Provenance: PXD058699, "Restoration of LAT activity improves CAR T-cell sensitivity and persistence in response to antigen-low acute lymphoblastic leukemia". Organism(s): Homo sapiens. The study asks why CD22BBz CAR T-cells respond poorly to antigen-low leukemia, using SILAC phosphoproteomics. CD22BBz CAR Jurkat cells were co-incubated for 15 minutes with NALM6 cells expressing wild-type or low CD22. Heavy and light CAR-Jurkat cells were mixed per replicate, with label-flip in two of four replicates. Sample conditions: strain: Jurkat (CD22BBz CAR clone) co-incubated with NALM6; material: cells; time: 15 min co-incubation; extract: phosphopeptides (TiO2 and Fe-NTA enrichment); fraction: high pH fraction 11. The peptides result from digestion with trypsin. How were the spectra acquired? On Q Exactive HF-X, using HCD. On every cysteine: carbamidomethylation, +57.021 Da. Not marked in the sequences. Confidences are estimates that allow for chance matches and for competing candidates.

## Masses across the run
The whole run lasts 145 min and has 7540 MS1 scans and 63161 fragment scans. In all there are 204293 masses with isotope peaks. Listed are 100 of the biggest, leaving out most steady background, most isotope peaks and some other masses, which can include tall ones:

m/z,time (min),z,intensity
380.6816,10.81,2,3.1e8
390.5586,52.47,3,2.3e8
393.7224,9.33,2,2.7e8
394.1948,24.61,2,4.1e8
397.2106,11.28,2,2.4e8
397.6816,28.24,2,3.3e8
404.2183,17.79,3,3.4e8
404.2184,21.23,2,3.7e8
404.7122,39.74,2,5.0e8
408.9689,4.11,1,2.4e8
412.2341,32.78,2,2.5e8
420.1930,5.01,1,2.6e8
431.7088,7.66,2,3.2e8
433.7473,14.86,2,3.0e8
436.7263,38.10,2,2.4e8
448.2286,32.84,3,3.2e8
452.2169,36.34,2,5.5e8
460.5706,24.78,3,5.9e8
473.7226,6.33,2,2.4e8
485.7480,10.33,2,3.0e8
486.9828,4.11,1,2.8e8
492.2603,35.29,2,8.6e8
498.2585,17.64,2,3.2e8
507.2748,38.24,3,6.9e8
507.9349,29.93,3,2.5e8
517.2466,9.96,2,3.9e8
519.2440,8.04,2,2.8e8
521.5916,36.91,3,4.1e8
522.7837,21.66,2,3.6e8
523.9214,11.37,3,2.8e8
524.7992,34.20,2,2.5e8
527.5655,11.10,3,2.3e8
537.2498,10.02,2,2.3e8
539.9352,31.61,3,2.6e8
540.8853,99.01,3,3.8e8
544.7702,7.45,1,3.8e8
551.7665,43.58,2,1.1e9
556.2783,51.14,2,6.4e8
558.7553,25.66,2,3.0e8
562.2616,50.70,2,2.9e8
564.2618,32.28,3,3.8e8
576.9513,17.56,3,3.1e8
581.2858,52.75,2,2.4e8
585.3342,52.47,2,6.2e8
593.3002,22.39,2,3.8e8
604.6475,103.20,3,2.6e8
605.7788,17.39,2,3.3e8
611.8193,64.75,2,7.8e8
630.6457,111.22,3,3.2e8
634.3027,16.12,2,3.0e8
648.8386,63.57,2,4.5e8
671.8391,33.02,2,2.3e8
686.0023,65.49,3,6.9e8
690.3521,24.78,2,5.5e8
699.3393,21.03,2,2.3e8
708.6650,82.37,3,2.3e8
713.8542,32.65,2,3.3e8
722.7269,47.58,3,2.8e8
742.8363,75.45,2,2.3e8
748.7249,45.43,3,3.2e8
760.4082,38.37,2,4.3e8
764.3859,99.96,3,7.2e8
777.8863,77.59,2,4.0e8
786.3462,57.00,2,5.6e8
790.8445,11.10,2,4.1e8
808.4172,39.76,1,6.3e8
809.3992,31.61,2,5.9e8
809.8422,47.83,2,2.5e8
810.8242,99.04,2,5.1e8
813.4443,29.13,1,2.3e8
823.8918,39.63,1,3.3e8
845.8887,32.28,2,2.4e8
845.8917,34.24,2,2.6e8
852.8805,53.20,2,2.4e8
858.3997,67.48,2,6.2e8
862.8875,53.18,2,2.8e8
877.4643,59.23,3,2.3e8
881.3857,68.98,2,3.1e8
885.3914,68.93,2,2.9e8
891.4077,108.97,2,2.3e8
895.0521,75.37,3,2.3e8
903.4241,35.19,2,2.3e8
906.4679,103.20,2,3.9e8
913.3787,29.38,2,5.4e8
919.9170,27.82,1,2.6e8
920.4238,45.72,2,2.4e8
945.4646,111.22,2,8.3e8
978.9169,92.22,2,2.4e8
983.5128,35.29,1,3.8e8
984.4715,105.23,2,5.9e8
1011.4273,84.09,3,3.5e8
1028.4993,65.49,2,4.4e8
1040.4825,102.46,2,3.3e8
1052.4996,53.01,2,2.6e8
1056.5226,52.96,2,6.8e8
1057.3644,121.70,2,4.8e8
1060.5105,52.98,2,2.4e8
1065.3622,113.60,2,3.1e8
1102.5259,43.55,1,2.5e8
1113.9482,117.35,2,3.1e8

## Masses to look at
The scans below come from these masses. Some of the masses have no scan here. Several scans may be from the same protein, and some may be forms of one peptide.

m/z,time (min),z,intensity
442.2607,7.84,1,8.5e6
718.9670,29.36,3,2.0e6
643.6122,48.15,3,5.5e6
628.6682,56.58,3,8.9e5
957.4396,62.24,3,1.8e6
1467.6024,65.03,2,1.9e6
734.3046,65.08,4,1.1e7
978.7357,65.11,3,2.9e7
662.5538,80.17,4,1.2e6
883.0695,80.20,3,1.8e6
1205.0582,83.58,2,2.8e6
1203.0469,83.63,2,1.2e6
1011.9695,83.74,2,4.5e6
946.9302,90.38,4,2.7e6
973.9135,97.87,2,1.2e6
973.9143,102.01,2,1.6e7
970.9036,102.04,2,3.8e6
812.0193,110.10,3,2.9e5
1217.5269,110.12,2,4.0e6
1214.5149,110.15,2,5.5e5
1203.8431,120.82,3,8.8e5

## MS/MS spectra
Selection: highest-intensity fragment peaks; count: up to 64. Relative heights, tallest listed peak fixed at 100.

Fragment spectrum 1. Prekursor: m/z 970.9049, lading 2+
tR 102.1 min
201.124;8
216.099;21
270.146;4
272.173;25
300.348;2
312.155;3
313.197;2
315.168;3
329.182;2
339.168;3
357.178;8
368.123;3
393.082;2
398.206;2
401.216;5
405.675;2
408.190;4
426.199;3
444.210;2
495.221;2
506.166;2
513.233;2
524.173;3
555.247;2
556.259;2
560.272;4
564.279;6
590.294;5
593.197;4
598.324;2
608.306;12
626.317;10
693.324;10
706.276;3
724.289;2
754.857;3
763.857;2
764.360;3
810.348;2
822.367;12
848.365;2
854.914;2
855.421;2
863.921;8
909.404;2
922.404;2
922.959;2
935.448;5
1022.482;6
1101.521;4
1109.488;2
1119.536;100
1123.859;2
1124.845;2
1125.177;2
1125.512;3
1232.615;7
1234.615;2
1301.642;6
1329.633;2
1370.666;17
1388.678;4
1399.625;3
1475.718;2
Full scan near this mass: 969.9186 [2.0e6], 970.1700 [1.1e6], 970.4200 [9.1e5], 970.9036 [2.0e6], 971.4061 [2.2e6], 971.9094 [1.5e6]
Ion assignments:
y_2: 272.173
y_3: 401.216
y_4: 564.279
y_5: 693.324
y_6: 822.367
y_7: 935.448
y_8: 1022.482
y_9: 1119.536
y_9++: 560.272
y_10: 1232.615
y_11: 1399.625
b_2: 201.124
b_3: 368.123
y_9-H2O: 1101.521
y_10-NH3++: 608.306
y_11-H3PO4: 1301.642
y_12-H3PO4: 1388.678
y_13-H3PO4: 1475.718
b_3-H3PO4: 270.146
b_4-H3PO4: 357.178
b_5-H3PO4: 444.210
b_5-H2O: 524.173
b_7-H3PO4: 724.289
Likeliest peptide: TVS[Phospho]SSS[Phospho]LPSLEEYEPR (confidence 95%)
From: Probable helicase with zinc finger domain (HELZ, P42694)

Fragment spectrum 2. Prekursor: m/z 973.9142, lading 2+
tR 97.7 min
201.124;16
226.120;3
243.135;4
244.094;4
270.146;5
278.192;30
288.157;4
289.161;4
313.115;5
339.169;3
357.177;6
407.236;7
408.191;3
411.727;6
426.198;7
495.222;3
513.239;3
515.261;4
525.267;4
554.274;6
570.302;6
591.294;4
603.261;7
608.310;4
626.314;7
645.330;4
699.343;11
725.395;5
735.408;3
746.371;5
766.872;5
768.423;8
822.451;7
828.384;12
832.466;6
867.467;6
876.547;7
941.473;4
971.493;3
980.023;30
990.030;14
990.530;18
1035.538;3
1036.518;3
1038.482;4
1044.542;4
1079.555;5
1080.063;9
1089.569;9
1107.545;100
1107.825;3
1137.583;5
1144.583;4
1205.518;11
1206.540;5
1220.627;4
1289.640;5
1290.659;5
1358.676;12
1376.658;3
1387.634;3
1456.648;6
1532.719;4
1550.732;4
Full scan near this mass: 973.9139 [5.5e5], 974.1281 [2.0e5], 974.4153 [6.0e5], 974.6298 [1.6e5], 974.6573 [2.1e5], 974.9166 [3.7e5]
Relative to scan 1, this peptide measures about 6.02 Da heavier. Recurring here: that scan's b_2. Shifted by that mass: scan 1's y_2 to 278.192, y_3 to 407.236, y_4 to 570.302, y_5 to 699.343, y_6 to 828.384.
Ion assignments:
y_2: 278.192
y_3: 407.236
y_4: 570.302
y_5: 699.343
y_6: 828.384
y_7: 941.473
y_9: 1205.518
y_9++: 603.261
b_2: 201.124
b_3: 288.157
y_9-H3PO4: 1107.545
y_9-H3PO4++: 554.274
y_10-H3PO4: 1220.627
y_11-H3PO4: 1387.634
b_3-H2O: 270.146
b_4-H2O: 357.177
internal-LE: 243.135
Likeliest peptide: TVSSSS[Phospho]LPS[Phospho]LEEYEPR[Label:13C(6)] (confidence 70%) or TVSS[Phospho]SSLPS[Phospho]LEEYEPR[Label:13C(6)] (confidence 15%) or TVSSS[Phospho]SLPS[Phospho]LEEYEPR[Label:13C(6)] (confidence 10%)
Same sequence; the site is what is uncertain.
From: Probable helicase with zinc finger domain (HELZ, P42694)

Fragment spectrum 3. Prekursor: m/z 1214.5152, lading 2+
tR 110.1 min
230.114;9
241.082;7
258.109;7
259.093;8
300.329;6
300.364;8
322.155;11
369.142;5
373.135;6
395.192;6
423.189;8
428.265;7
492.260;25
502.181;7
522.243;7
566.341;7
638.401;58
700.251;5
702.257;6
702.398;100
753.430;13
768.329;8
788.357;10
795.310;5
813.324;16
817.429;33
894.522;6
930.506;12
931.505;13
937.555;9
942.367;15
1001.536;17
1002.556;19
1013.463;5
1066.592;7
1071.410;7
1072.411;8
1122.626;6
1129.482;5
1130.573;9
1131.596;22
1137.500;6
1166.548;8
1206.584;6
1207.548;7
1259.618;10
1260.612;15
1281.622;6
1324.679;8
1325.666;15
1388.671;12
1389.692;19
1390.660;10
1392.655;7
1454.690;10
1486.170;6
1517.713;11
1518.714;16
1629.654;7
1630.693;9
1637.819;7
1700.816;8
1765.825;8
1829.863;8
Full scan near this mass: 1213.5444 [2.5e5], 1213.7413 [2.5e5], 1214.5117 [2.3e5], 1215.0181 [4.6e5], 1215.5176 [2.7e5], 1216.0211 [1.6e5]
Ion assignments:
y_2: 322.155
y_4: 492.260
y_6: 702.398
y_7: 817.429
y_8: 930.506
y_9: 1001.536
y_10: 1130.573
y_11: 1259.618
y_12: 1388.671
y_13: 1517.713
b_4: 373.135
b_5: 502.181
y_4-CH4SO: 428.265
y_6-CH4SO: 638.401
y_7-CH4SO: 753.430
y_10-CH4SO: 1066.592
y_12-CH4SO: 1324.679
b_7-H3PO4: 700.251
b_8-H3PO4: 813.324
b_9-H3PO4: 942.367
b_10-H3PO4: 1071.410
y_8 isotope: 931.505
b_10-H3PO4 isotope: 1072.411
y_11 isotope: 1260.612
y_13 isotope: 1518.714
Likeliest peptide: GEDAEES[Phospho]LEEEEALDPLGIM[Oxidation]R (confidence 99%)
From: HCLS1-binding protein 3 (HS1BP3, Q53T59)

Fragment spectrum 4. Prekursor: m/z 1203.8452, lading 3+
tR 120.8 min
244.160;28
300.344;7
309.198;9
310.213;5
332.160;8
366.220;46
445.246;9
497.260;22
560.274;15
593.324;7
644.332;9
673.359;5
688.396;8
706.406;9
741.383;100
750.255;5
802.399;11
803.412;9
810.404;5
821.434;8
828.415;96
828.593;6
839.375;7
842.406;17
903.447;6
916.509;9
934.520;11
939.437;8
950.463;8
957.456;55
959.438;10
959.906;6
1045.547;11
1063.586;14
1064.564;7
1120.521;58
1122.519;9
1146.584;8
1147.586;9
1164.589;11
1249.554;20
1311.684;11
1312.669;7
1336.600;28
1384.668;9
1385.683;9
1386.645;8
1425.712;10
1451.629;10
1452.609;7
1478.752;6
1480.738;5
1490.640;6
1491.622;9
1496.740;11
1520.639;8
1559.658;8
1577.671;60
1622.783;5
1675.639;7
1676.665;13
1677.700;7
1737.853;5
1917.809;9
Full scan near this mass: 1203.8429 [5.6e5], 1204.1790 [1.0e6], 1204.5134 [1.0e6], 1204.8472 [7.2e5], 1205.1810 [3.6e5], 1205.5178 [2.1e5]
Ion assignments:
y_3: 309.198
y_4: 366.220
y_5: 497.260
y_6: 644.332
y_7: 741.383
y_8: 828.415
y_9: 957.456
y_10: 1120.521
y_11: 1249.554
y_12: 1336.600
y_13: 1451.629
y_15: 1675.639
b_5: 593.324
b_6: 706.406
b_7: 821.434
b_8: 934.520
b_11: 1311.684
b_12: 1425.712
b_13: 1496.740
y_8-H2O: 810.404
y_9-H2O: 939.437
y_14-H3PO4: 1520.639
y_15-H3PO4: 1577.671
b_2-H2O: 244.160
b_6-H2O: 688.396
b_8-H2O: 916.509
b_9-H2O: 1045.547
b_10-H2O: 1146.584
b_10-NH3: 1147.586
b_13-H2O: 1478.752
b_15-H3PO4: 1622.783
b_17-NH3++: 959.438
internal-PSF: 332.160
internal-PSFI: 445.246
internal-PSFID: 560.274
internal-PSFIDL: 673.359
Likeliest peptide: EK[Label:2H(4)]PSFIDLETFNAGS[Phospho]DVGS[Phospho]DSEYESPFMGGAR[Label:13C(6)] (confidence 98%)
From: Zinc transporter ZIP3 (SLC39A3, Q9BRY0)

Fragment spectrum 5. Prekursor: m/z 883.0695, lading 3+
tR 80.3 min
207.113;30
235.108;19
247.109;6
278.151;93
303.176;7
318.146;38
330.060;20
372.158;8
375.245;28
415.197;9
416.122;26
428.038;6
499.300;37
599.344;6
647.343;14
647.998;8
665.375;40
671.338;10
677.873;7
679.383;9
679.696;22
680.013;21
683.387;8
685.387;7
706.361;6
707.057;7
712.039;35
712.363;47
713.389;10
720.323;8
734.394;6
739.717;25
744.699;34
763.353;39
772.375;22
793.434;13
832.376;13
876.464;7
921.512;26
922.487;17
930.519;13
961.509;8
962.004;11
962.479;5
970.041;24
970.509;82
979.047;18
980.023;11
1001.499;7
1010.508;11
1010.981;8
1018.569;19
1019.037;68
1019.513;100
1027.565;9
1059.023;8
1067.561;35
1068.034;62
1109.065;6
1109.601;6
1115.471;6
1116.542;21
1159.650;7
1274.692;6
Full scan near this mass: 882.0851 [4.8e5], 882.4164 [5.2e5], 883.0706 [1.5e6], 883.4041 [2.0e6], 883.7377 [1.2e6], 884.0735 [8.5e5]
Ion assignments:
y_2: 303.176
y_4: 499.300
y_6: 763.353
y_9: 1115.471
y_12++: 720.323
y_20++: 1116.542
y_20+++: 744.699
b_2: 235.108
b_3: 416.122
y_6-H3PO4: 665.375
y_7-H3PO4: 832.376
y_12-H3PO4++: 671.338
y_18-H3PO4++: 970.509
y_18-NH3++: 1010.981
y_19-H3PO4++: 1019.037
y_19-H2O++: 1059.023
y_20-H3PO4++: 1067.561
b_3-H3PO4: 318.146
b_4-H3PO4: 415.197
b_7-H3PO4: 706.361
b_9-H3PO4: 876.464
a_2: 207.113
Likeliest peptide: AYT[Phospho]PPPPLGPHPNLGKS[Phospho]PS[Phospho]PVQR (confidence 98%)
From: Probable helicase with zinc finger domain (HELZ, P42694)

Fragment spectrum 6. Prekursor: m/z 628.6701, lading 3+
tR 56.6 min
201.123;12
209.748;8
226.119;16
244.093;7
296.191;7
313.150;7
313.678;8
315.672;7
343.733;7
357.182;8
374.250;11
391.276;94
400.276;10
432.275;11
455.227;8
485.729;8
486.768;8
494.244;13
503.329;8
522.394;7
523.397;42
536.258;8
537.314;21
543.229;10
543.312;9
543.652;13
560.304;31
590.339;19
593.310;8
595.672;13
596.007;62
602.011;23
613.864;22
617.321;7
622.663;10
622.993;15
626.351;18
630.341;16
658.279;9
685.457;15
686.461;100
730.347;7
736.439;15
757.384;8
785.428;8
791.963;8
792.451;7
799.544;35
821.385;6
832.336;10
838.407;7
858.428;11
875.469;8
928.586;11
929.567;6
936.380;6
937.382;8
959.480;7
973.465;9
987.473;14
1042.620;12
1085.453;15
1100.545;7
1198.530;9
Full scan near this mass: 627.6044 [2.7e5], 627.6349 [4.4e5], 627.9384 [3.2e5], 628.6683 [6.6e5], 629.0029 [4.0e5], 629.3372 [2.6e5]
Ion assignments:
y_3: 391.276
y_4: 523.397
y_5: 686.461
y_5++: 343.733
y_6: 799.544
y_6++: 400.276
y_7: 928.586
y_8: 1042.620
y_10++: 613.864
y_12++: 785.428
b_4: 658.279
b_8: 1085.453
b_8++: 543.229
b_9: 1198.530
y_3-NH3: 374.250
y_12-H3PO4++: 736.439
b_4-H3PO4: 560.304
b_7-H3PO4: 858.428
b_8-H3PO4: 987.473
b_8-H3PO4++: 494.244
prec-H3PO4+++: 596.007
prec-H2O+++: 622.663
prec-NH3+++: 622.993
internal-NE: 244.093
internal-YK[Label:2H(4)]: 296.191
Likeliest peptide: WQR[Label:13C(6)]T[Phospho]PSNELYK[Label:2H(4)]PLR[Label:13C(6)] (confidence 98%)
From: Programmed cell death 6-interacting protein (PDCD6IP, Q8WUM4)

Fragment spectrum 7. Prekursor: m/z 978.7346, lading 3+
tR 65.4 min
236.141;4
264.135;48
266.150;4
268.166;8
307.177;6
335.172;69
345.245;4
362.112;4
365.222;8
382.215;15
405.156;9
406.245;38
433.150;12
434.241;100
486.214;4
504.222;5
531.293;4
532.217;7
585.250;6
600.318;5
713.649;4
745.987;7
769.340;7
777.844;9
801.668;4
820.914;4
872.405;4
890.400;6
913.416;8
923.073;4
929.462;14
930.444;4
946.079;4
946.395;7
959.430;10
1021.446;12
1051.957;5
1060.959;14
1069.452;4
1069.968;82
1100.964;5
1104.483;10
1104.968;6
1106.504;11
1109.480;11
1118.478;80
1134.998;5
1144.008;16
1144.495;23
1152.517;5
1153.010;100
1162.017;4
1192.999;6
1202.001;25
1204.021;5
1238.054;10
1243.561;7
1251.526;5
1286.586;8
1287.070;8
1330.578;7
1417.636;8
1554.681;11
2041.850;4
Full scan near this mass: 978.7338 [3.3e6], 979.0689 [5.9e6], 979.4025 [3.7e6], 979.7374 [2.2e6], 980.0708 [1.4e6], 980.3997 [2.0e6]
Ion assignments:
y_2: 268.166
y_3: 382.215
y_7: 872.405
y_8: 959.430
y_9: 1106.504
y_10: 1243.561
y_11: 1330.578
y_12: 1417.636
y_13: 1554.681
y_13++: 777.844
y_18: 2041.850
y_18++: 1021.446
y_19++: 1069.968
y_21++: 1202.001
y_22++: 1251.526
y_25+++: 923.073
b_3: 362.112
b_4: 433.150
b_5: 532.217
y_13-NH3++: 769.340
y_19-H2O++: 1060.959
y_20-H3PO4++: 1104.483
y_21-H3PO4++: 1153.010
y_21-H2O++: 1192.999
y_23-H3PO4++: 1238.054
y_24-H3PO4++: 1286.586
b_3-H3PO4: 264.135
b_4-H3PO4: 335.172
b_5-H3PO4: 434.241
b_6-H3PO4: 531.293
a_4: 405.156
a_5: 504.222
prec-H3PO4+++: 946.079
internal-PPA: 266.150
internal-PPAV: 365.222
internal-HFSN: 486.214
internal-PPSSTD: 585.250
Likeliest peptide: S[Phospho]PPAVPS[Phospho]PPSSTDHSSHFSNFNDNSR[Label:13C(6)] (confidence 95%)
From: Probable helicase with zinc finger domain (HELZ, P42694)

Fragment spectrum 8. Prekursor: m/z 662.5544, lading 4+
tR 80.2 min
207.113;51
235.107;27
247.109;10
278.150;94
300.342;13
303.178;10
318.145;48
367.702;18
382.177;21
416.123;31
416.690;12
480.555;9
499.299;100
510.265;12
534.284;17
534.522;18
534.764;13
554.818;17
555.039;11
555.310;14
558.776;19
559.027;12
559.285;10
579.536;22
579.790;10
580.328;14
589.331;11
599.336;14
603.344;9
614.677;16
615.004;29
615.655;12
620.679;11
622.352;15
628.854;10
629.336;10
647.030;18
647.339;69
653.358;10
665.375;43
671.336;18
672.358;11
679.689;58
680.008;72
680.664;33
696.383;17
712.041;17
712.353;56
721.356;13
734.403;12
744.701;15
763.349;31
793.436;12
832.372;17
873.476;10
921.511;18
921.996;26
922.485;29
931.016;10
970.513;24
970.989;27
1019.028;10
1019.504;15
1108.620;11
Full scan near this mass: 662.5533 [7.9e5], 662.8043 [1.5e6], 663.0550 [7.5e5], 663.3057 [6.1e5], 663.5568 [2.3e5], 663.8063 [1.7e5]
Same neutral mass as scan 5, at another charge and at about the same time. The peaks in common include scan 5's b_2, b_3, y_2, y_4, y_6 and y_20+++.
Ion assignments:
y_2: 303.178
y_4: 499.299
y_6: 763.349
y_6++: 382.177
y_12+++: 480.555
y_18++: 1019.504
y_19+++: 712.353
y_20+++: 744.701
y_20++++: 558.776
b_2: 235.107
b_3: 416.123
y_6-H3PO4: 665.375
y_7-H3PO4: 832.372
y_7-H3PO4++: 416.690
y_12-H3PO4++: 671.336
y_18-H3PO4++: 970.513
y_19-H3PO4++: 1019.028
b_3-H3PO4: 318.145
a_2: 207.113
y_20++++ isotope: 559.027
Likeliest peptide: AYT[Phospho]PPPPLGPHPNLGKS[Phospho]PS[Phospho]PVQR (confidence 90%)
From: Probable helicase with zinc finger domain (HELZ, P42694)

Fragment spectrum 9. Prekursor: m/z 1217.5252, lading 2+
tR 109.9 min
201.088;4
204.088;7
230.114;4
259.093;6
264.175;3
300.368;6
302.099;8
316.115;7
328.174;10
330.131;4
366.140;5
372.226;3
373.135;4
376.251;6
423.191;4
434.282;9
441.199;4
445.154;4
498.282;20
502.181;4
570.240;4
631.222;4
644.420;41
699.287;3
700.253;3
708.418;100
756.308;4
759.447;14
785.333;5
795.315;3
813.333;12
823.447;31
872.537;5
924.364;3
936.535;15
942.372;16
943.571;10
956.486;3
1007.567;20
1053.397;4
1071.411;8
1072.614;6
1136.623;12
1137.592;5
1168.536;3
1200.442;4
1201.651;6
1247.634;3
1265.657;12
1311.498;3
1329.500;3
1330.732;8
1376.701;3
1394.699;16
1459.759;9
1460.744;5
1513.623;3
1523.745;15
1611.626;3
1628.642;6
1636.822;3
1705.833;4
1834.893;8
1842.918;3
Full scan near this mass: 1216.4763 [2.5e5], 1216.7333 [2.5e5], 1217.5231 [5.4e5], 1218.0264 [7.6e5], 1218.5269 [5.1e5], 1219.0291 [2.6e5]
Against scan 3, the neutral mass is about 6.02 Da heavier. Recurring here: that scan's b_4 and b_5. Moved by the same mass: that scan's y_2 to 328.174, y_4 to 498.282, y_6 to 708.418, y_7 to 823.447, y_8 to 936.535.
Ion assignments:
y_2: 328.174
y_4: 498.282
y_6: 708.418
y_7: 823.447
y_8: 936.535
y_9: 1007.567
y_10: 1136.623
y_11: 1265.657
y_12: 1394.699
y_13: 1523.745
y_14: 1636.822
b_3: 302.099
b_4: 373.135
b_5: 502.181
b_6: 631.222
y_2-CH4SO: 264.175
y_4-CH4SO: 434.282
y_6-CH4SO: 644.420
y_7-CH4SO: 759.447
y_8-CH4SO: 872.537
y_9-CH4SO: 943.571
y_10-CH4SO: 1072.614
y_11-CH4SO: 1201.651
y_11-H2O: 1247.634
y_12-H2O: 1376.701
y_15-H3PO4: 1705.833
y_16-H3PO4: 1834.893
b_7-H3PO4: 700.253
b_8-H3PO4: 813.333
b_9-H3PO4: 942.372
b_10-H3PO4: 1071.411
b_11-H3PO4: 1200.442
b_12-H3PO4: 1329.500
b_14-H3PO4: 1513.623
b_15-H3PO4: 1628.642
prec-H3PO4++: 1168.536
internal-AE: 201.088
internal-EE: 259.093
internal-EDA: 316.115
internal-AEE: 330.131
internal-EDAE: 445.154
Likeliest peptide: GEDAEES[Phospho]LEEEEALDPLGIM[Oxidation]R[Label:13C(6)] (confidence 99%)
From: HCLS1-binding protein 3 (HS1BP3, Q53T59)

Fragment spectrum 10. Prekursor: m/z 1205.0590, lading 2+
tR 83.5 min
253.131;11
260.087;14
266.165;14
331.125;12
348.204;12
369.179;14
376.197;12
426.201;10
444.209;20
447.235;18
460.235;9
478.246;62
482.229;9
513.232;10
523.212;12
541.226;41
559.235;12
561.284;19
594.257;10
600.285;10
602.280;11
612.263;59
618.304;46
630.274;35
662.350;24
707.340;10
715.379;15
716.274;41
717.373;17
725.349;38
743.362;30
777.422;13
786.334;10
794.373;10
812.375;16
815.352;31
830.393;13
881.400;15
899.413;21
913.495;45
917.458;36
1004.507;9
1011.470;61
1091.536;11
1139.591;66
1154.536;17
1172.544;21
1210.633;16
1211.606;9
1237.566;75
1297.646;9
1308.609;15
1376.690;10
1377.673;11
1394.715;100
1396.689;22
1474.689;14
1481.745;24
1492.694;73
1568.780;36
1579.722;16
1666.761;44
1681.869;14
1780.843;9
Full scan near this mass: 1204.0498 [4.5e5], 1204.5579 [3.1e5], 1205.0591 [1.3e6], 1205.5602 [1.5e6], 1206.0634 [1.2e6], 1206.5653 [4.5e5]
Ion assignments:
y_2: 266.165
y_4: 478.246
y_6: 716.274
y_7: 815.352
y_9: 1011.470
y_11: 1237.566
y_12: 1308.609
y_14: 1492.694
y_15: 1579.722
y_16: 1666.761
b_5: 444.209
b_6: 559.235
b_7: 630.274
b_8: 743.362
b_9: 830.393
b_13: 1172.544
y_4-H2O: 460.235
y_5-H3PO4: 561.284
y_6-H3PO4: 618.304
y_7-H3PO4: 717.373
y_9-H3PO4: 913.495
y_11-H3PO4: 1139.591
y_12-H3PO4: 1210.633
y_13-H3PO4: 1297.646
y_14-H3PO4: 1394.715
y_14-H2O: 1474.689
y_15-H3PO4: 1481.745
y_16-H3PO4: 1568.780
y_17-H3PO4: 1681.869
y_23-H3PO4++: 1091.536
b_4-H2O: 369.179
b_5-H2O: 426.201
b_6-H2O: 541.226
b_7-H2O: 612.263
b_8-H2O: 725.349
b_9-H2O: 812.375
b_10-H2O: 899.413
b_13-H2O: 1154.536
a_7: 602.280
internal-SGD: 260.087
internal-SGDA: 331.125
internal-PSAPE: 482.229
Likeliest peptide: EGLSGDALSSPSAPEPVVGT[Phospho]PDDK[Label:2H(4)] (confidence 99%)
From: SEC14-like protein 1 (SEC14L1, Q92503)

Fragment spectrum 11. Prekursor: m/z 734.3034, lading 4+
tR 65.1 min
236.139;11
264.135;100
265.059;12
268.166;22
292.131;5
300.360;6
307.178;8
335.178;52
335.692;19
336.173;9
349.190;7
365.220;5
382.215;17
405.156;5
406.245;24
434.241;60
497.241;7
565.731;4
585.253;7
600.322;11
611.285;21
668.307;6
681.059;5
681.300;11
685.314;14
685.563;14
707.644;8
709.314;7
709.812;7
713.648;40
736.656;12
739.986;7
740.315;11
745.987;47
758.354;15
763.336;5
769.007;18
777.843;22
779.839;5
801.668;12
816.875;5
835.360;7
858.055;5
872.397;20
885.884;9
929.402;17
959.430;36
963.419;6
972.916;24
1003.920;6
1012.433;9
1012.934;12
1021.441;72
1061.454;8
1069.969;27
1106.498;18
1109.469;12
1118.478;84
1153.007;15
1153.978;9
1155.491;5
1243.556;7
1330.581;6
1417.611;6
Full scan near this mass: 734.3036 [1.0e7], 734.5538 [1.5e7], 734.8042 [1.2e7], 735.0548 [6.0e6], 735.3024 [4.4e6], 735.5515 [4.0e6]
Same neutral mass as scan 7, in a different charge state and at about the same time. The peaks in common include scan 7's y_8, y_9, y_10, y_11, y_12, y_13++, y_18++ and y_19++.
Ion assignments:
y_3: 382.215
y_4: 497.241
y_5: 611.285
y_6: 758.354
y_7: 872.397
y_8: 959.430
y_9: 1106.498
y_10: 1243.556
y_11: 1330.581
y_12: 1417.611
y_12++: 709.314
y_13++: 777.843
y_14++: 835.360
y_15++: 885.884
y_16++: 929.402
y_17++: 972.916
y_18++: 1021.441
y_18+++: 681.300
y_19++: 1069.969
y_19+++: 713.648
y_21+++: 801.668
b_2: 265.059
y_18-H2O++: 1012.433
y_18-NH3++: 1012.934
y_19-NH3++: 1061.454
y_21-H3PO4++: 1153.007
b_3-H3PO4: 264.135
b_5-H3PO4: 434.241
prec-H3PO4++++: 709.812
internal-PAV: 268.166
internal-PPAV: 365.220
internal-PPSSTD: 585.253
Likeliest peptide: S[Phospho]PPAVPS[Phospho]PPSSTDHSSHFSNFNDNSR[Label:13C(6)] (confidence 99%)
From: Probable helicase with zinc finger domain (HELZ, P42694)

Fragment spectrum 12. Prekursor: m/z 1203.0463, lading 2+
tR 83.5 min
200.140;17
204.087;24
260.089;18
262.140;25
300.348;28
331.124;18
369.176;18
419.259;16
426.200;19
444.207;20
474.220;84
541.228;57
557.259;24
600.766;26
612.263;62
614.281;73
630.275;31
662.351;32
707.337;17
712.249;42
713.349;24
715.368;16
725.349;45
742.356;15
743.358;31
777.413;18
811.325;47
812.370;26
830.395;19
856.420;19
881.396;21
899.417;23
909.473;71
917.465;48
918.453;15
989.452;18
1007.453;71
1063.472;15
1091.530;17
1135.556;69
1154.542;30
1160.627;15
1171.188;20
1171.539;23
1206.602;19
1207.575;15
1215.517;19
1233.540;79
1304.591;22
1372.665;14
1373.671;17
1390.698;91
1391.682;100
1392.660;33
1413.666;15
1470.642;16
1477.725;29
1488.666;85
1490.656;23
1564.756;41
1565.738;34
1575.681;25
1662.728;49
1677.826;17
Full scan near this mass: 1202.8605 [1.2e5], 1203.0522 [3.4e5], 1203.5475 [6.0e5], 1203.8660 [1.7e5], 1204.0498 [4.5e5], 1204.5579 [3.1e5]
Compared with scan 10, the neutral mass is about 4.03 Da lighter. Shared peaks include that scan's b_5, b_7, b_8 and b_9. Moved by the same mass: that scan's y_2 to 262.140, y_4 to 474.220, y_6 to 712.249, y_7 to 811.325, y_9 to 1007.453.
Ion assignments:
y_2: 262.140
y_4: 474.220
y_6: 712.249
y_7: 811.325
y_9: 1007.453
y_11: 1233.540
y_12: 1304.591
y_14: 1488.666
y_15: 1575.681
y_16: 1662.728
b_5: 444.207
b_7: 630.275
b_8: 743.358
b_9: 830.395
y_5-H3PO4: 557.259
y_6-H3PO4: 614.281
y_7-H3PO4: 713.349
y_9-H3PO4: 909.473
y_11-H3PO4: 1135.556
y_12-H3PO4: 1206.602
y_14-H3PO4: 1390.698
y_14-H2O: 1470.642
y_15-H3PO4: 1477.725
y_16-H3PO4: 1564.756
y_17-H3PO4: 1677.826
b_4-H2O: 369.176
b_5-H2O: 426.200
b_6-H2O: 541.228
b_7-H2O: 612.263
b_8-H2O: 725.349
b_9-H2O: 812.370
b_10-H2O: 899.417
b_13-H2O: 1154.542
a_8: 715.368
internal-SGD: 260.089
internal-SGDA: 331.124
Likeliest peptide: EGLSGDALSSPSAPEPVVGT[Phospho]PDDK (confidence 99%)
From: SEC14-like protein 1 (SEC14L1, Q92503)

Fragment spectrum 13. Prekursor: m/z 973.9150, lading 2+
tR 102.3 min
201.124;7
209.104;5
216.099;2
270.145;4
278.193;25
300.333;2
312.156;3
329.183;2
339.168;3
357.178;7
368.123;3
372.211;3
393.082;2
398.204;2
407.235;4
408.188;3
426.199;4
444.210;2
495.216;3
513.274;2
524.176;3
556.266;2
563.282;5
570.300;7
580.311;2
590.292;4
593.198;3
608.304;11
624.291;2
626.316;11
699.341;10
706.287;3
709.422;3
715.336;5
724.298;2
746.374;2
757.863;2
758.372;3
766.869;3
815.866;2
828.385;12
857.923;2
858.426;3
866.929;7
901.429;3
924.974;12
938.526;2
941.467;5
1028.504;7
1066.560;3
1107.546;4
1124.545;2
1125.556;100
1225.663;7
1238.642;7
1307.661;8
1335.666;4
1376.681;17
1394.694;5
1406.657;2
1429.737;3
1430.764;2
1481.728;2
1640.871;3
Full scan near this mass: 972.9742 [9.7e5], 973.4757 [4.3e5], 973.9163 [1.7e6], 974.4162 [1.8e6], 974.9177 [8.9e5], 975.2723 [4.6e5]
Against scan 1, this peptide measures about 6.02 Da heavier. The peaks in common include scan 1's b_2 and b_3. Moved by the same mass: that scan's y_2 to 278.193, y_3 to 407.235, y_4 to 570.300, y_5 to 699.341, y_6 to 828.385.
Ion assignments:
y_2: 278.193
y_3: 407.235
y_4: 570.300
y_5: 699.341
y_6: 828.385
y_7: 941.467
y_8: 1028.504
y_9: 1125.556
y_9++: 563.282
y_10: 1238.642
b_2: 201.124
b_3: 368.123
y_9-H2O: 1107.546
y_11-H3PO4: 1307.661
y_12-H3PO4: 1394.694
y_13-H3PO4: 1481.728
b_3-H3PO4: 270.145
b_4-H3PO4: 357.178
b_5-H3PO4: 444.210
b_5-H2O: 524.176
b_7-H3PO4: 724.298
internal-PSLEE: 556.266
Likeliest peptide: TVS[Phospho]SSS[Phospho]LPSLEEYEPR[Label:13C(6)] (confidence 95%)
From: Probable helicase with zinc finger domain (HELZ, P42694)

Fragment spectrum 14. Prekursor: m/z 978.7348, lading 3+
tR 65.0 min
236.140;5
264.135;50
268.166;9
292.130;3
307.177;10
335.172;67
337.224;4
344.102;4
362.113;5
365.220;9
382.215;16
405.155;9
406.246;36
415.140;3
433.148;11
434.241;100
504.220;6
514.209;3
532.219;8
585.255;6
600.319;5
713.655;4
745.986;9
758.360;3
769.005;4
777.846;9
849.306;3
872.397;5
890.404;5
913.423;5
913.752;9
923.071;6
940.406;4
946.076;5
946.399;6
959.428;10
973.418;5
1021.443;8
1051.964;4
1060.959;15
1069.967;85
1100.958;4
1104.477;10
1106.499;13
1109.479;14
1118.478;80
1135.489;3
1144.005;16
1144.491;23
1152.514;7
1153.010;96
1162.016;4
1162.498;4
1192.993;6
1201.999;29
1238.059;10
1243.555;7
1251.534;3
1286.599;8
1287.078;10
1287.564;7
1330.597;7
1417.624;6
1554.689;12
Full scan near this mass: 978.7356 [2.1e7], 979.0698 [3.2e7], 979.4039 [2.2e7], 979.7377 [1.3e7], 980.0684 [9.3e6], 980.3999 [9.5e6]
Same precursor as scan 7 and at about the same time. The peaks in common include scan 7's y_12, y_13, y_13++, y_18++, y_19++, y_21++, y_22++ and y_25+++.
Ion assignments:
y_3: 382.215
y_6: 758.360
y_7: 872.397
y_8: 959.428
y_9: 1106.499
y_10: 1243.555
y_11: 1330.597
y_12: 1417.624
y_13: 1554.689
y_13++: 777.846
y_18++: 1021.443
y_19++: 1069.967
y_21++: 1201.999
y_22++: 1251.534
y_25+++: 923.071
b_3: 362.113
b_4: 433.148
b_5: 532.219
y_19-H2O++: 1060.959
y_20-H3PO4++: 1104.477
y_21-H3PO4++: 1153.010
y_21-H2O++: 1192.993
y_23-H3PO4++: 1238.059
y_24-H3PO4++: 1286.599
b_3-H3PO4: 264.135
b_3-H2O: 344.102
b_4-H3PO4: 335.172
b_4-H2O: 415.140
b_5-H3PO4: 434.241
b_5-H2O: 514.209
a_4: 405.155
a_5: 504.220
prec-H3PO4+++: 946.076
internal-PAV: 268.166
internal-PPAV: 365.220
internal-PPSSTD: 585.255
Likeliest peptide: S[Phospho]PPAVPS[Phospho]PPSSTDHSSHFSNFNDNSR[Label:13C(6)] (confidence 98%)
From: Probable helicase with zinc finger domain (HELZ, P42694)

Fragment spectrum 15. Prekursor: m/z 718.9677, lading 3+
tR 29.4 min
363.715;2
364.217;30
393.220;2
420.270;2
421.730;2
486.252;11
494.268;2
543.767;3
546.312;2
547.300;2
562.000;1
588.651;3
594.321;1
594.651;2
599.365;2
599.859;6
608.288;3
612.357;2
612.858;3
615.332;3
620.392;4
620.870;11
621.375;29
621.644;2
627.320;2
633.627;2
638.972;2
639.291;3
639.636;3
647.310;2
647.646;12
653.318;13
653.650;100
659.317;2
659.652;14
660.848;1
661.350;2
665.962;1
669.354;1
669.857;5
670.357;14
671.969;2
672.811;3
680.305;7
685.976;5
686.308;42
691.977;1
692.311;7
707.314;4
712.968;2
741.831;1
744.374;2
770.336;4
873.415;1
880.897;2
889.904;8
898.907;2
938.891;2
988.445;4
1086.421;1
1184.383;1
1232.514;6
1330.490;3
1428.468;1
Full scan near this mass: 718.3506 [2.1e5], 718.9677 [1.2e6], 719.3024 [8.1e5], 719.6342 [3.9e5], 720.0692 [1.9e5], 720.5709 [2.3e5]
Ion assignments:
y_3: 393.220
y_4: 494.268
y_6++: 364.217
y_7++: 421.730
y_8++: 486.252
y_9++: 543.767
y_10++: 608.288
y_11++: 672.811
b_4: 420.270
b_12: 1428.468
y_12-H3PO4++: 707.314
b_6-H3PO4: 546.312
b_10-H3PO4: 1086.421
b_12-H3PO4: 1330.490
b_17-H3PO4++: 938.891
prec-H3PO4+++: 686.308
prec-H2O+++: 712.968
Likeliest peptide: ASVR[Label:13C(6)]GS[Phospho]S[Phospho]EEDEDAR[Label:13C(6)]TPDR[Label:13C(6)] (confidence 90%) or AS[Phospho]VR[Label:13C(6)]GSS[Phospho]EEDEDAR[Label:13C(6)]TPDR[Label:13C(6)] (confidence 10%)
Same sequence; the site is what is uncertain.
From: LEM domain-containing protein 2 (LEMD2, Q8NC56)

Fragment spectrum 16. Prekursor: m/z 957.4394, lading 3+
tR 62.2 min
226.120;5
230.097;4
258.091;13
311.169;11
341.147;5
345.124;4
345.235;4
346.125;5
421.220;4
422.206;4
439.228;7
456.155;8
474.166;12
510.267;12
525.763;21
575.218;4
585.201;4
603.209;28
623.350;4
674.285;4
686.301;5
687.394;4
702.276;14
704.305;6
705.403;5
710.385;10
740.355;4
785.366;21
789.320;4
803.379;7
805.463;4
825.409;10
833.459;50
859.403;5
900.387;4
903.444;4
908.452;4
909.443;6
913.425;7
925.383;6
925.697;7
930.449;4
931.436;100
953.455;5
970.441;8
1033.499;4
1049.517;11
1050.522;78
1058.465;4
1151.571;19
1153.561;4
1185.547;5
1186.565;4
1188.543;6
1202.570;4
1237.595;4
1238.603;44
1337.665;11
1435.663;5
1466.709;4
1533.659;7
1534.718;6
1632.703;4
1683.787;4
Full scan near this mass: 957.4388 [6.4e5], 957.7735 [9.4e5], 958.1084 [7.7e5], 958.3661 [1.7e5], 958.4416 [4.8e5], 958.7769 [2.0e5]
Ion assignments:
y_2: 311.169
y_3: 439.228
y_4: 510.267
y_5: 623.350
y_6: 710.385
y_7: 825.409
y_8: 953.455
y_9: 1050.522
y_9++: 525.763
y_10: 1151.571
y_11: 1238.603
y_12: 1337.665
y_13: 1466.709
y_17++: 970.441
b_6: 704.305
b_7: 803.379
b_8: 931.436
b_13: 1533.659
b_14: 1632.703
y_3-H2O: 421.220
y_3-NH3: 422.206
y_9-NH3: 1033.499
b_3-H3PO4: 345.235
b_6-H2O: 686.301
b_7-H3PO4: 705.403
b_7-H2O: 785.366
b_8-H3PO4: 833.459
b_8-H2O: 913.425
b_13-H3PO4: 1435.663
b_14-H3PO4: 1534.718
a_8: 903.444
internal-QP: 226.120
internal-PC-CO: 230.097
internal-PC: 258.091
internal-PQD: 341.147
internal-PCS: 345.124
internal-SEE: 346.125
internal-PCSE: 474.166
internal-PCSEE: 603.209
internal-PCSEEV: 702.276
Likeliest peptide: R[Label:13C(6)]IS[Phospho]SSSVQPCSEEVSTPQDSLAQCK[Label:2H(4)] (confidence 50%) or R[Label:13C(6)]ISS[Phospho]SSVQPCSEEVSTPQDSLAQCK[Label:2H(4)] (confidence 30%) or R[Label:13C(6)]ISSS[Phospho]SVQPCSEEVSTPQDSLAQCK[Label:2H(4)] (confidence 15%)
Same sequence; the site is what is uncertain.
From: Probable helicase with zinc finger domain (HELZ, P42694)

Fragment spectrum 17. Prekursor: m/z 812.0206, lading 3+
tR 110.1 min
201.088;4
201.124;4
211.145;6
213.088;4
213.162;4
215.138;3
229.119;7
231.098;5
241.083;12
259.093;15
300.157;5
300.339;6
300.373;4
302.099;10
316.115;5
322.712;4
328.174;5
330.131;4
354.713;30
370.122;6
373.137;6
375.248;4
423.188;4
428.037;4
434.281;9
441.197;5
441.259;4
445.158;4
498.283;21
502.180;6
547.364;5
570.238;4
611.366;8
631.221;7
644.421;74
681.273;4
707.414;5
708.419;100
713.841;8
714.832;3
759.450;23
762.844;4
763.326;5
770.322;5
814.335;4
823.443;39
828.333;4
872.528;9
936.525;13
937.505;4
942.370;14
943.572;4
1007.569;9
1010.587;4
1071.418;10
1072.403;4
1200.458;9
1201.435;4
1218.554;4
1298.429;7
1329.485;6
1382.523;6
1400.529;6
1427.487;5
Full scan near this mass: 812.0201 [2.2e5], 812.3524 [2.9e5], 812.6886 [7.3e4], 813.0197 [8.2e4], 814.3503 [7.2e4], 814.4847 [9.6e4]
Same neutral mass as scan 9, in a different charge state and at about the same time. Shared peaks include scan 9's b_5, b_6, y_2, y_4, y_6, y_7, y_8 and y_9.
Ion assignments:
y_2: 328.174
y_3: 441.259
y_4: 498.283
y_5: 611.366
y_6: 708.419
y_6++: 354.713
y_7: 823.443
y_8: 936.525
y_9: 1007.569
b_3: 302.099
b_4: 373.137
b_5: 502.180
b_6: 631.221
b_11: 1298.429
b_12: 1427.487
y_4-CH4SO: 434.281
y_5-CH4SO: 547.364
y_6-CH4SO: 644.421
y_6-CH4SO++: 322.712
y_7-CH4SO: 759.450
y_8-CH4SO: 872.528
y_9-CH4SO: 943.572
b_9-H3PO4: 942.370
b_10-H3PO4: 1071.418
b_11-H3PO4: 1200.458
b_12-H3PO4: 1329.485
b_13-H3PO4: 1400.529
internal-AE: 201.088
internal-LD-CO: 201.124
internal-PL: 211.145
internal-DP: 213.088
internal-LD: 229.119
internal-EE-CO: 231.098
internal-EE-H2O: 241.083
internal-EE: 259.093
internal-ALD: 300.157
internal-EDA: 316.115
internal-AEE: 330.131
internal-EDAE: 445.158
Likeliest peptide: GEDAEES[Phospho]LEEEEALDPLGIM[Oxidation]R[Label:13C(6)] (confidence 99%)
From: HCLS1-binding protein 3 (HS1BP3, Q53T59)

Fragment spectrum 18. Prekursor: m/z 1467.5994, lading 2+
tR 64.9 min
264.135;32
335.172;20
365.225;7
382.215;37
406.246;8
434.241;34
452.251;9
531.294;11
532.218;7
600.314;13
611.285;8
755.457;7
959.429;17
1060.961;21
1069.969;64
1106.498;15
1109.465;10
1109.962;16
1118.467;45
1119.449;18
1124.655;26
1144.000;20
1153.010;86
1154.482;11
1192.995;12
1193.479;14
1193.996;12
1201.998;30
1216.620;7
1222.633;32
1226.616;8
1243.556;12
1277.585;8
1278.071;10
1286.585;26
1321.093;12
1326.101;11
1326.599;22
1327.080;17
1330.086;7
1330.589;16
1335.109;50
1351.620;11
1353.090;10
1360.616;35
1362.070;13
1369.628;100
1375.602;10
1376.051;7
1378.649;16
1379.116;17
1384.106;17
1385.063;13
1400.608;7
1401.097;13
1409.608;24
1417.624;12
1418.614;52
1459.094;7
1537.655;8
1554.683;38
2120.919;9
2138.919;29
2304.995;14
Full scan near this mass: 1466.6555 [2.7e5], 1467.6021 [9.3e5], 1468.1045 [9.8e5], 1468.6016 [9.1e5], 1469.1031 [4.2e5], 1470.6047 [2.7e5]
Same neutral mass as scan 11, in a different charge state and at about the same time. The peaks in common include that scan's y_3, y_5, y_8, y_9, y_10, y_11, y_12 and y_19++.
Ion assignments:
y_3: 382.215
y_5: 611.285
y_8: 959.429
y_9: 1106.498
y_10: 1243.556
y_11: 1330.589
y_12: 1417.624
y_13: 1554.683
y_19: 2138.919
y_19++: 1069.969
y_21++: 1201.998
y_25++: 1384.106
b_5: 532.218
y_13-NH3: 1537.655
y_19-H2O: 2120.919
y_19-H2O++: 1060.961
y_21-H3PO4: 2304.995
y_21-H3PO4++: 1153.010
y_21-H2O++: 1192.995
y_21-NH3++: 1193.479
y_24-H3PO4++: 1286.585
y_25-H3PO4++: 1335.109
b_3-H3PO4: 264.135
b_4-H3PO4: 335.172
b_5-H3PO4: 434.241
b_6-H3PO4: 531.294
prec-H3PO4++: 1418.614
prec-NH3++: 1459.094
Likeliest peptide: S[Phospho]PPAVPS[Phospho]PPSSTDHSSHFSNFNDNSR[Label:13C(6)] (confidence 90%)
From: Probable helicase with zinc finger domain (HELZ, P42694)

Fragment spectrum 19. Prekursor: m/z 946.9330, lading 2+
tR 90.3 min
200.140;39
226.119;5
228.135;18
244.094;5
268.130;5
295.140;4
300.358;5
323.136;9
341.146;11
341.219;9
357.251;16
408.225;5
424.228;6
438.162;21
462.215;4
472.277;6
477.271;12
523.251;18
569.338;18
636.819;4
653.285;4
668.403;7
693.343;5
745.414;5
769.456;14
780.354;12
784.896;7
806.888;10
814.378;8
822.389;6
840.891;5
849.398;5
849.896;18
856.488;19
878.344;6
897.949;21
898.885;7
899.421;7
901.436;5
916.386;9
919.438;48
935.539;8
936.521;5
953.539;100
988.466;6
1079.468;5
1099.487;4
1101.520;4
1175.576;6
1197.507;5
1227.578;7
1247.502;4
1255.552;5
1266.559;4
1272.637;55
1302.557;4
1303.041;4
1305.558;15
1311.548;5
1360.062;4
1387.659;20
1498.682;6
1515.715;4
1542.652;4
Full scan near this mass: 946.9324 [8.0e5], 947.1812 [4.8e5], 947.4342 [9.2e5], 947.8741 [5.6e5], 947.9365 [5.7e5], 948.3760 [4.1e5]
Ion assignments:
y_3: 357.251
y_4: 472.277
y_7: 745.414
y_11: 1175.576
y_12: 1272.637
y_12++: 636.819
y_13: 1387.659
y_14: 1515.715
y_15++: 806.888
y_14-NH3: 1498.682
b_4-H3PO4: 408.225
b_5-H3PO4: 523.251
prec-H3PO4++: 897.949
internal-PQD: 341.146
Likeliest peptide: LS[Phospho]PQDPSEDVSSVDPLK (confidence 99%)
From: HCLS1-binding protein 3 (HS1BP3, Q53T59)

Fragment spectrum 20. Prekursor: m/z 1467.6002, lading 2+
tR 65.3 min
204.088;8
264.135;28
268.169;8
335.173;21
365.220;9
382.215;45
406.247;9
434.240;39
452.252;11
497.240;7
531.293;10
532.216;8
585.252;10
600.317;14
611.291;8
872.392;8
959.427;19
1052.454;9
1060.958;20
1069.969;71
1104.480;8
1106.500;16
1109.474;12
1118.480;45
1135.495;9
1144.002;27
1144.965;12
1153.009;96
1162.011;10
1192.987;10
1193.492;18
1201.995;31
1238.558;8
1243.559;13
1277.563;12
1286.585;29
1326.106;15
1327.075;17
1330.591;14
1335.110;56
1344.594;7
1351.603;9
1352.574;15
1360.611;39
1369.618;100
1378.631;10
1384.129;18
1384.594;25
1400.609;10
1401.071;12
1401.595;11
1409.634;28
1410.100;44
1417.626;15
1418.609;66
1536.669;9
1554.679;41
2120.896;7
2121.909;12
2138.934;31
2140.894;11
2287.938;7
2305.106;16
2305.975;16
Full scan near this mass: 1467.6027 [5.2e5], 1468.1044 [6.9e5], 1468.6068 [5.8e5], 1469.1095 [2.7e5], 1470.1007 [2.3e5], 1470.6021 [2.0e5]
Same neutral mass as scan 11, in a different charge state and at about the same time. The peaks in common include scan 11's y_5, y_7, y_8, y_9, y_10, y_11, y_12 and y_19++.
Ion assignments:
y_2: 268.169
y_3: 382.215
y_4: 497.240
y_5: 611.291
y_7: 872.392
y_8: 959.427
y_9: 1106.500
y_10: 1243.559
y_11: 1330.591
y_12: 1417.626
y_13: 1554.679
y_19: 2138.934
y_19++: 1069.969
y_21++: 1201.995
b_5: 532.216
y_12-NH3: 1400.609
y_13-H2O: 1536.669
y_19-H2O: 2120.896
y_19-NH3: 2121.909
y_19-H2O++: 1060.958
y_20-H2O: 2287.938
y_20-H3PO4++: 1104.480
y_20-NH3++: 1144.965
y_21-H3PO4++: 1153.009
y_21-H2O++: 1192.987
y_21-NH3++: 1193.492
y_24-H3PO4++: 1286.585
y_24-NH3++: 1327.075
y_25-H3PO4++: 1335.110
b_3-H3PO4: 264.135
b_4-H3PO4: 335.173
b_5-H3PO4: 434.240
b_6-H3PO4: 531.293
prec-H3PO4++: 1418.609
internal-PPAV: 365.220
internal-PPSSTD: 585.252
Likeliest peptide: S[Phospho]PPAVPS[Phospho]PPSSTDHSSHFSNFNDNSR[Label:13C(6)] (confidence 98%)
From: Probable helicase with zinc finger domain (HELZ, P42694)

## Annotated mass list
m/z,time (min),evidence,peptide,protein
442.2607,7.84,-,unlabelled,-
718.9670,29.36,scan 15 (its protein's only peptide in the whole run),ASVR[Label:13C(6)]GS[Phospho]S[Phospho]EEDEDAR[Label:13C(6)]TPDR[Label:13C(6)] (site uncertain),LEMD2 (rests on one peptide)
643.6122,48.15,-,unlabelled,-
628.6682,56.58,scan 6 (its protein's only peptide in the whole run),WQR[Label:13C(6)]T[Phospho]PSNELYK[Label:2H(4)]PLR[Label:13C(6)],PDCD6IP (rests on one peptide)
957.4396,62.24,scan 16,R[Label:13C(6)]IS[Phospho]SSSVQPCSEEVSTPQDSLAQCK[Label:2H(4)] (site uncertain),HELZ
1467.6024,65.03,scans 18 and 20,S[Phospho]PPAVPS[Phospho]PPSSTDHSSHFSNFNDNSR[Label:13C(6)],HELZ
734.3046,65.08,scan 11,S[Phospho]PPAVPS[Phospho]PPSSTDHSSHFSNFNDNSR[Label:13C(6)],HELZ
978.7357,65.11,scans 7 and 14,S[Phospho]PPAVPS[Phospho]PPSSTDHSSHFSNFNDNSR[Label:13C(6)],HELZ
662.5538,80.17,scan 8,AYT[Phospho]PPPPLGPHPNLGKS[Phospho]PS[Phospho]PVQR,HELZ
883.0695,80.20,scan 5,AYT[Phospho]PPPPLGPHPNLGKS[Phospho]PS[Phospho]PVQR,HELZ
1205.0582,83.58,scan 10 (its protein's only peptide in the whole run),EGLSGDALSSPSAPEPVVGT[Phospho]PDDK[Label:2H(4)],SEC14L1 (rests on one peptide)
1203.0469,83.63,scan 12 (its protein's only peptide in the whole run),EGLSGDALSSPSAPEPVVGT[Phospho]PDDK,SEC14L1 (rests on one peptide)
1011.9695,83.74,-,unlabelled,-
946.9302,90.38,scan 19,LS[Phospho]PQDPSEDVSSVDPLK,HS1BP3
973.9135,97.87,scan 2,TVSSSS[Phospho]LPS[Phospho]LEEYEPR[Label:13C(6)] (site uncertain),HELZ
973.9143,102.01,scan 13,TVS[Phospho]SSS[Phospho]LPSLEEYEPR[Label:13C(6)],HELZ
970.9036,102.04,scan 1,TVS[Phospho]SSS[Phospho]LPSLEEYEPR,HELZ
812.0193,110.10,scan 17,GEDAEES[Phospho]LEEEEALDPLGIM[Oxidation]R[Label:13C(6)],HS1BP3
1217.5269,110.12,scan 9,GEDAEES[Phospho]LEEEEALDPLGIM[Oxidation]R[Label:13C(6)],HS1BP3
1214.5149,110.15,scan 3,GEDAEES[Phospho]LEEEEALDPLGIM[Oxidation]R,HS1BP3
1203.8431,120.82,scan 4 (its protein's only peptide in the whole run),EK[Label:2H(4)]PSFIDLETFNAGS[Phospho]DVGS[Phospho]DSEYESPFMGGAR[Label:13C(6)],SLC39A3 (rests on one peptide)

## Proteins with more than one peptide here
- Scans 1, 2, 5, 7, 8, 11, 13, 14, 16, 18 and 20: 4 peptides of Probable helicase with zinc finger domain (HELZ, P42694). These scans cover residues 1161-1183, 1614-1639, 1736-1751 and 1761-1785 of its 1942 residues.
- Scans 3, 9, 17 and 19: 2 peptides of HCLS1-binding protein 3 (HS1BP3, Q53T59). These scans cover residues 188-208 and 248-264 of its 392 residues.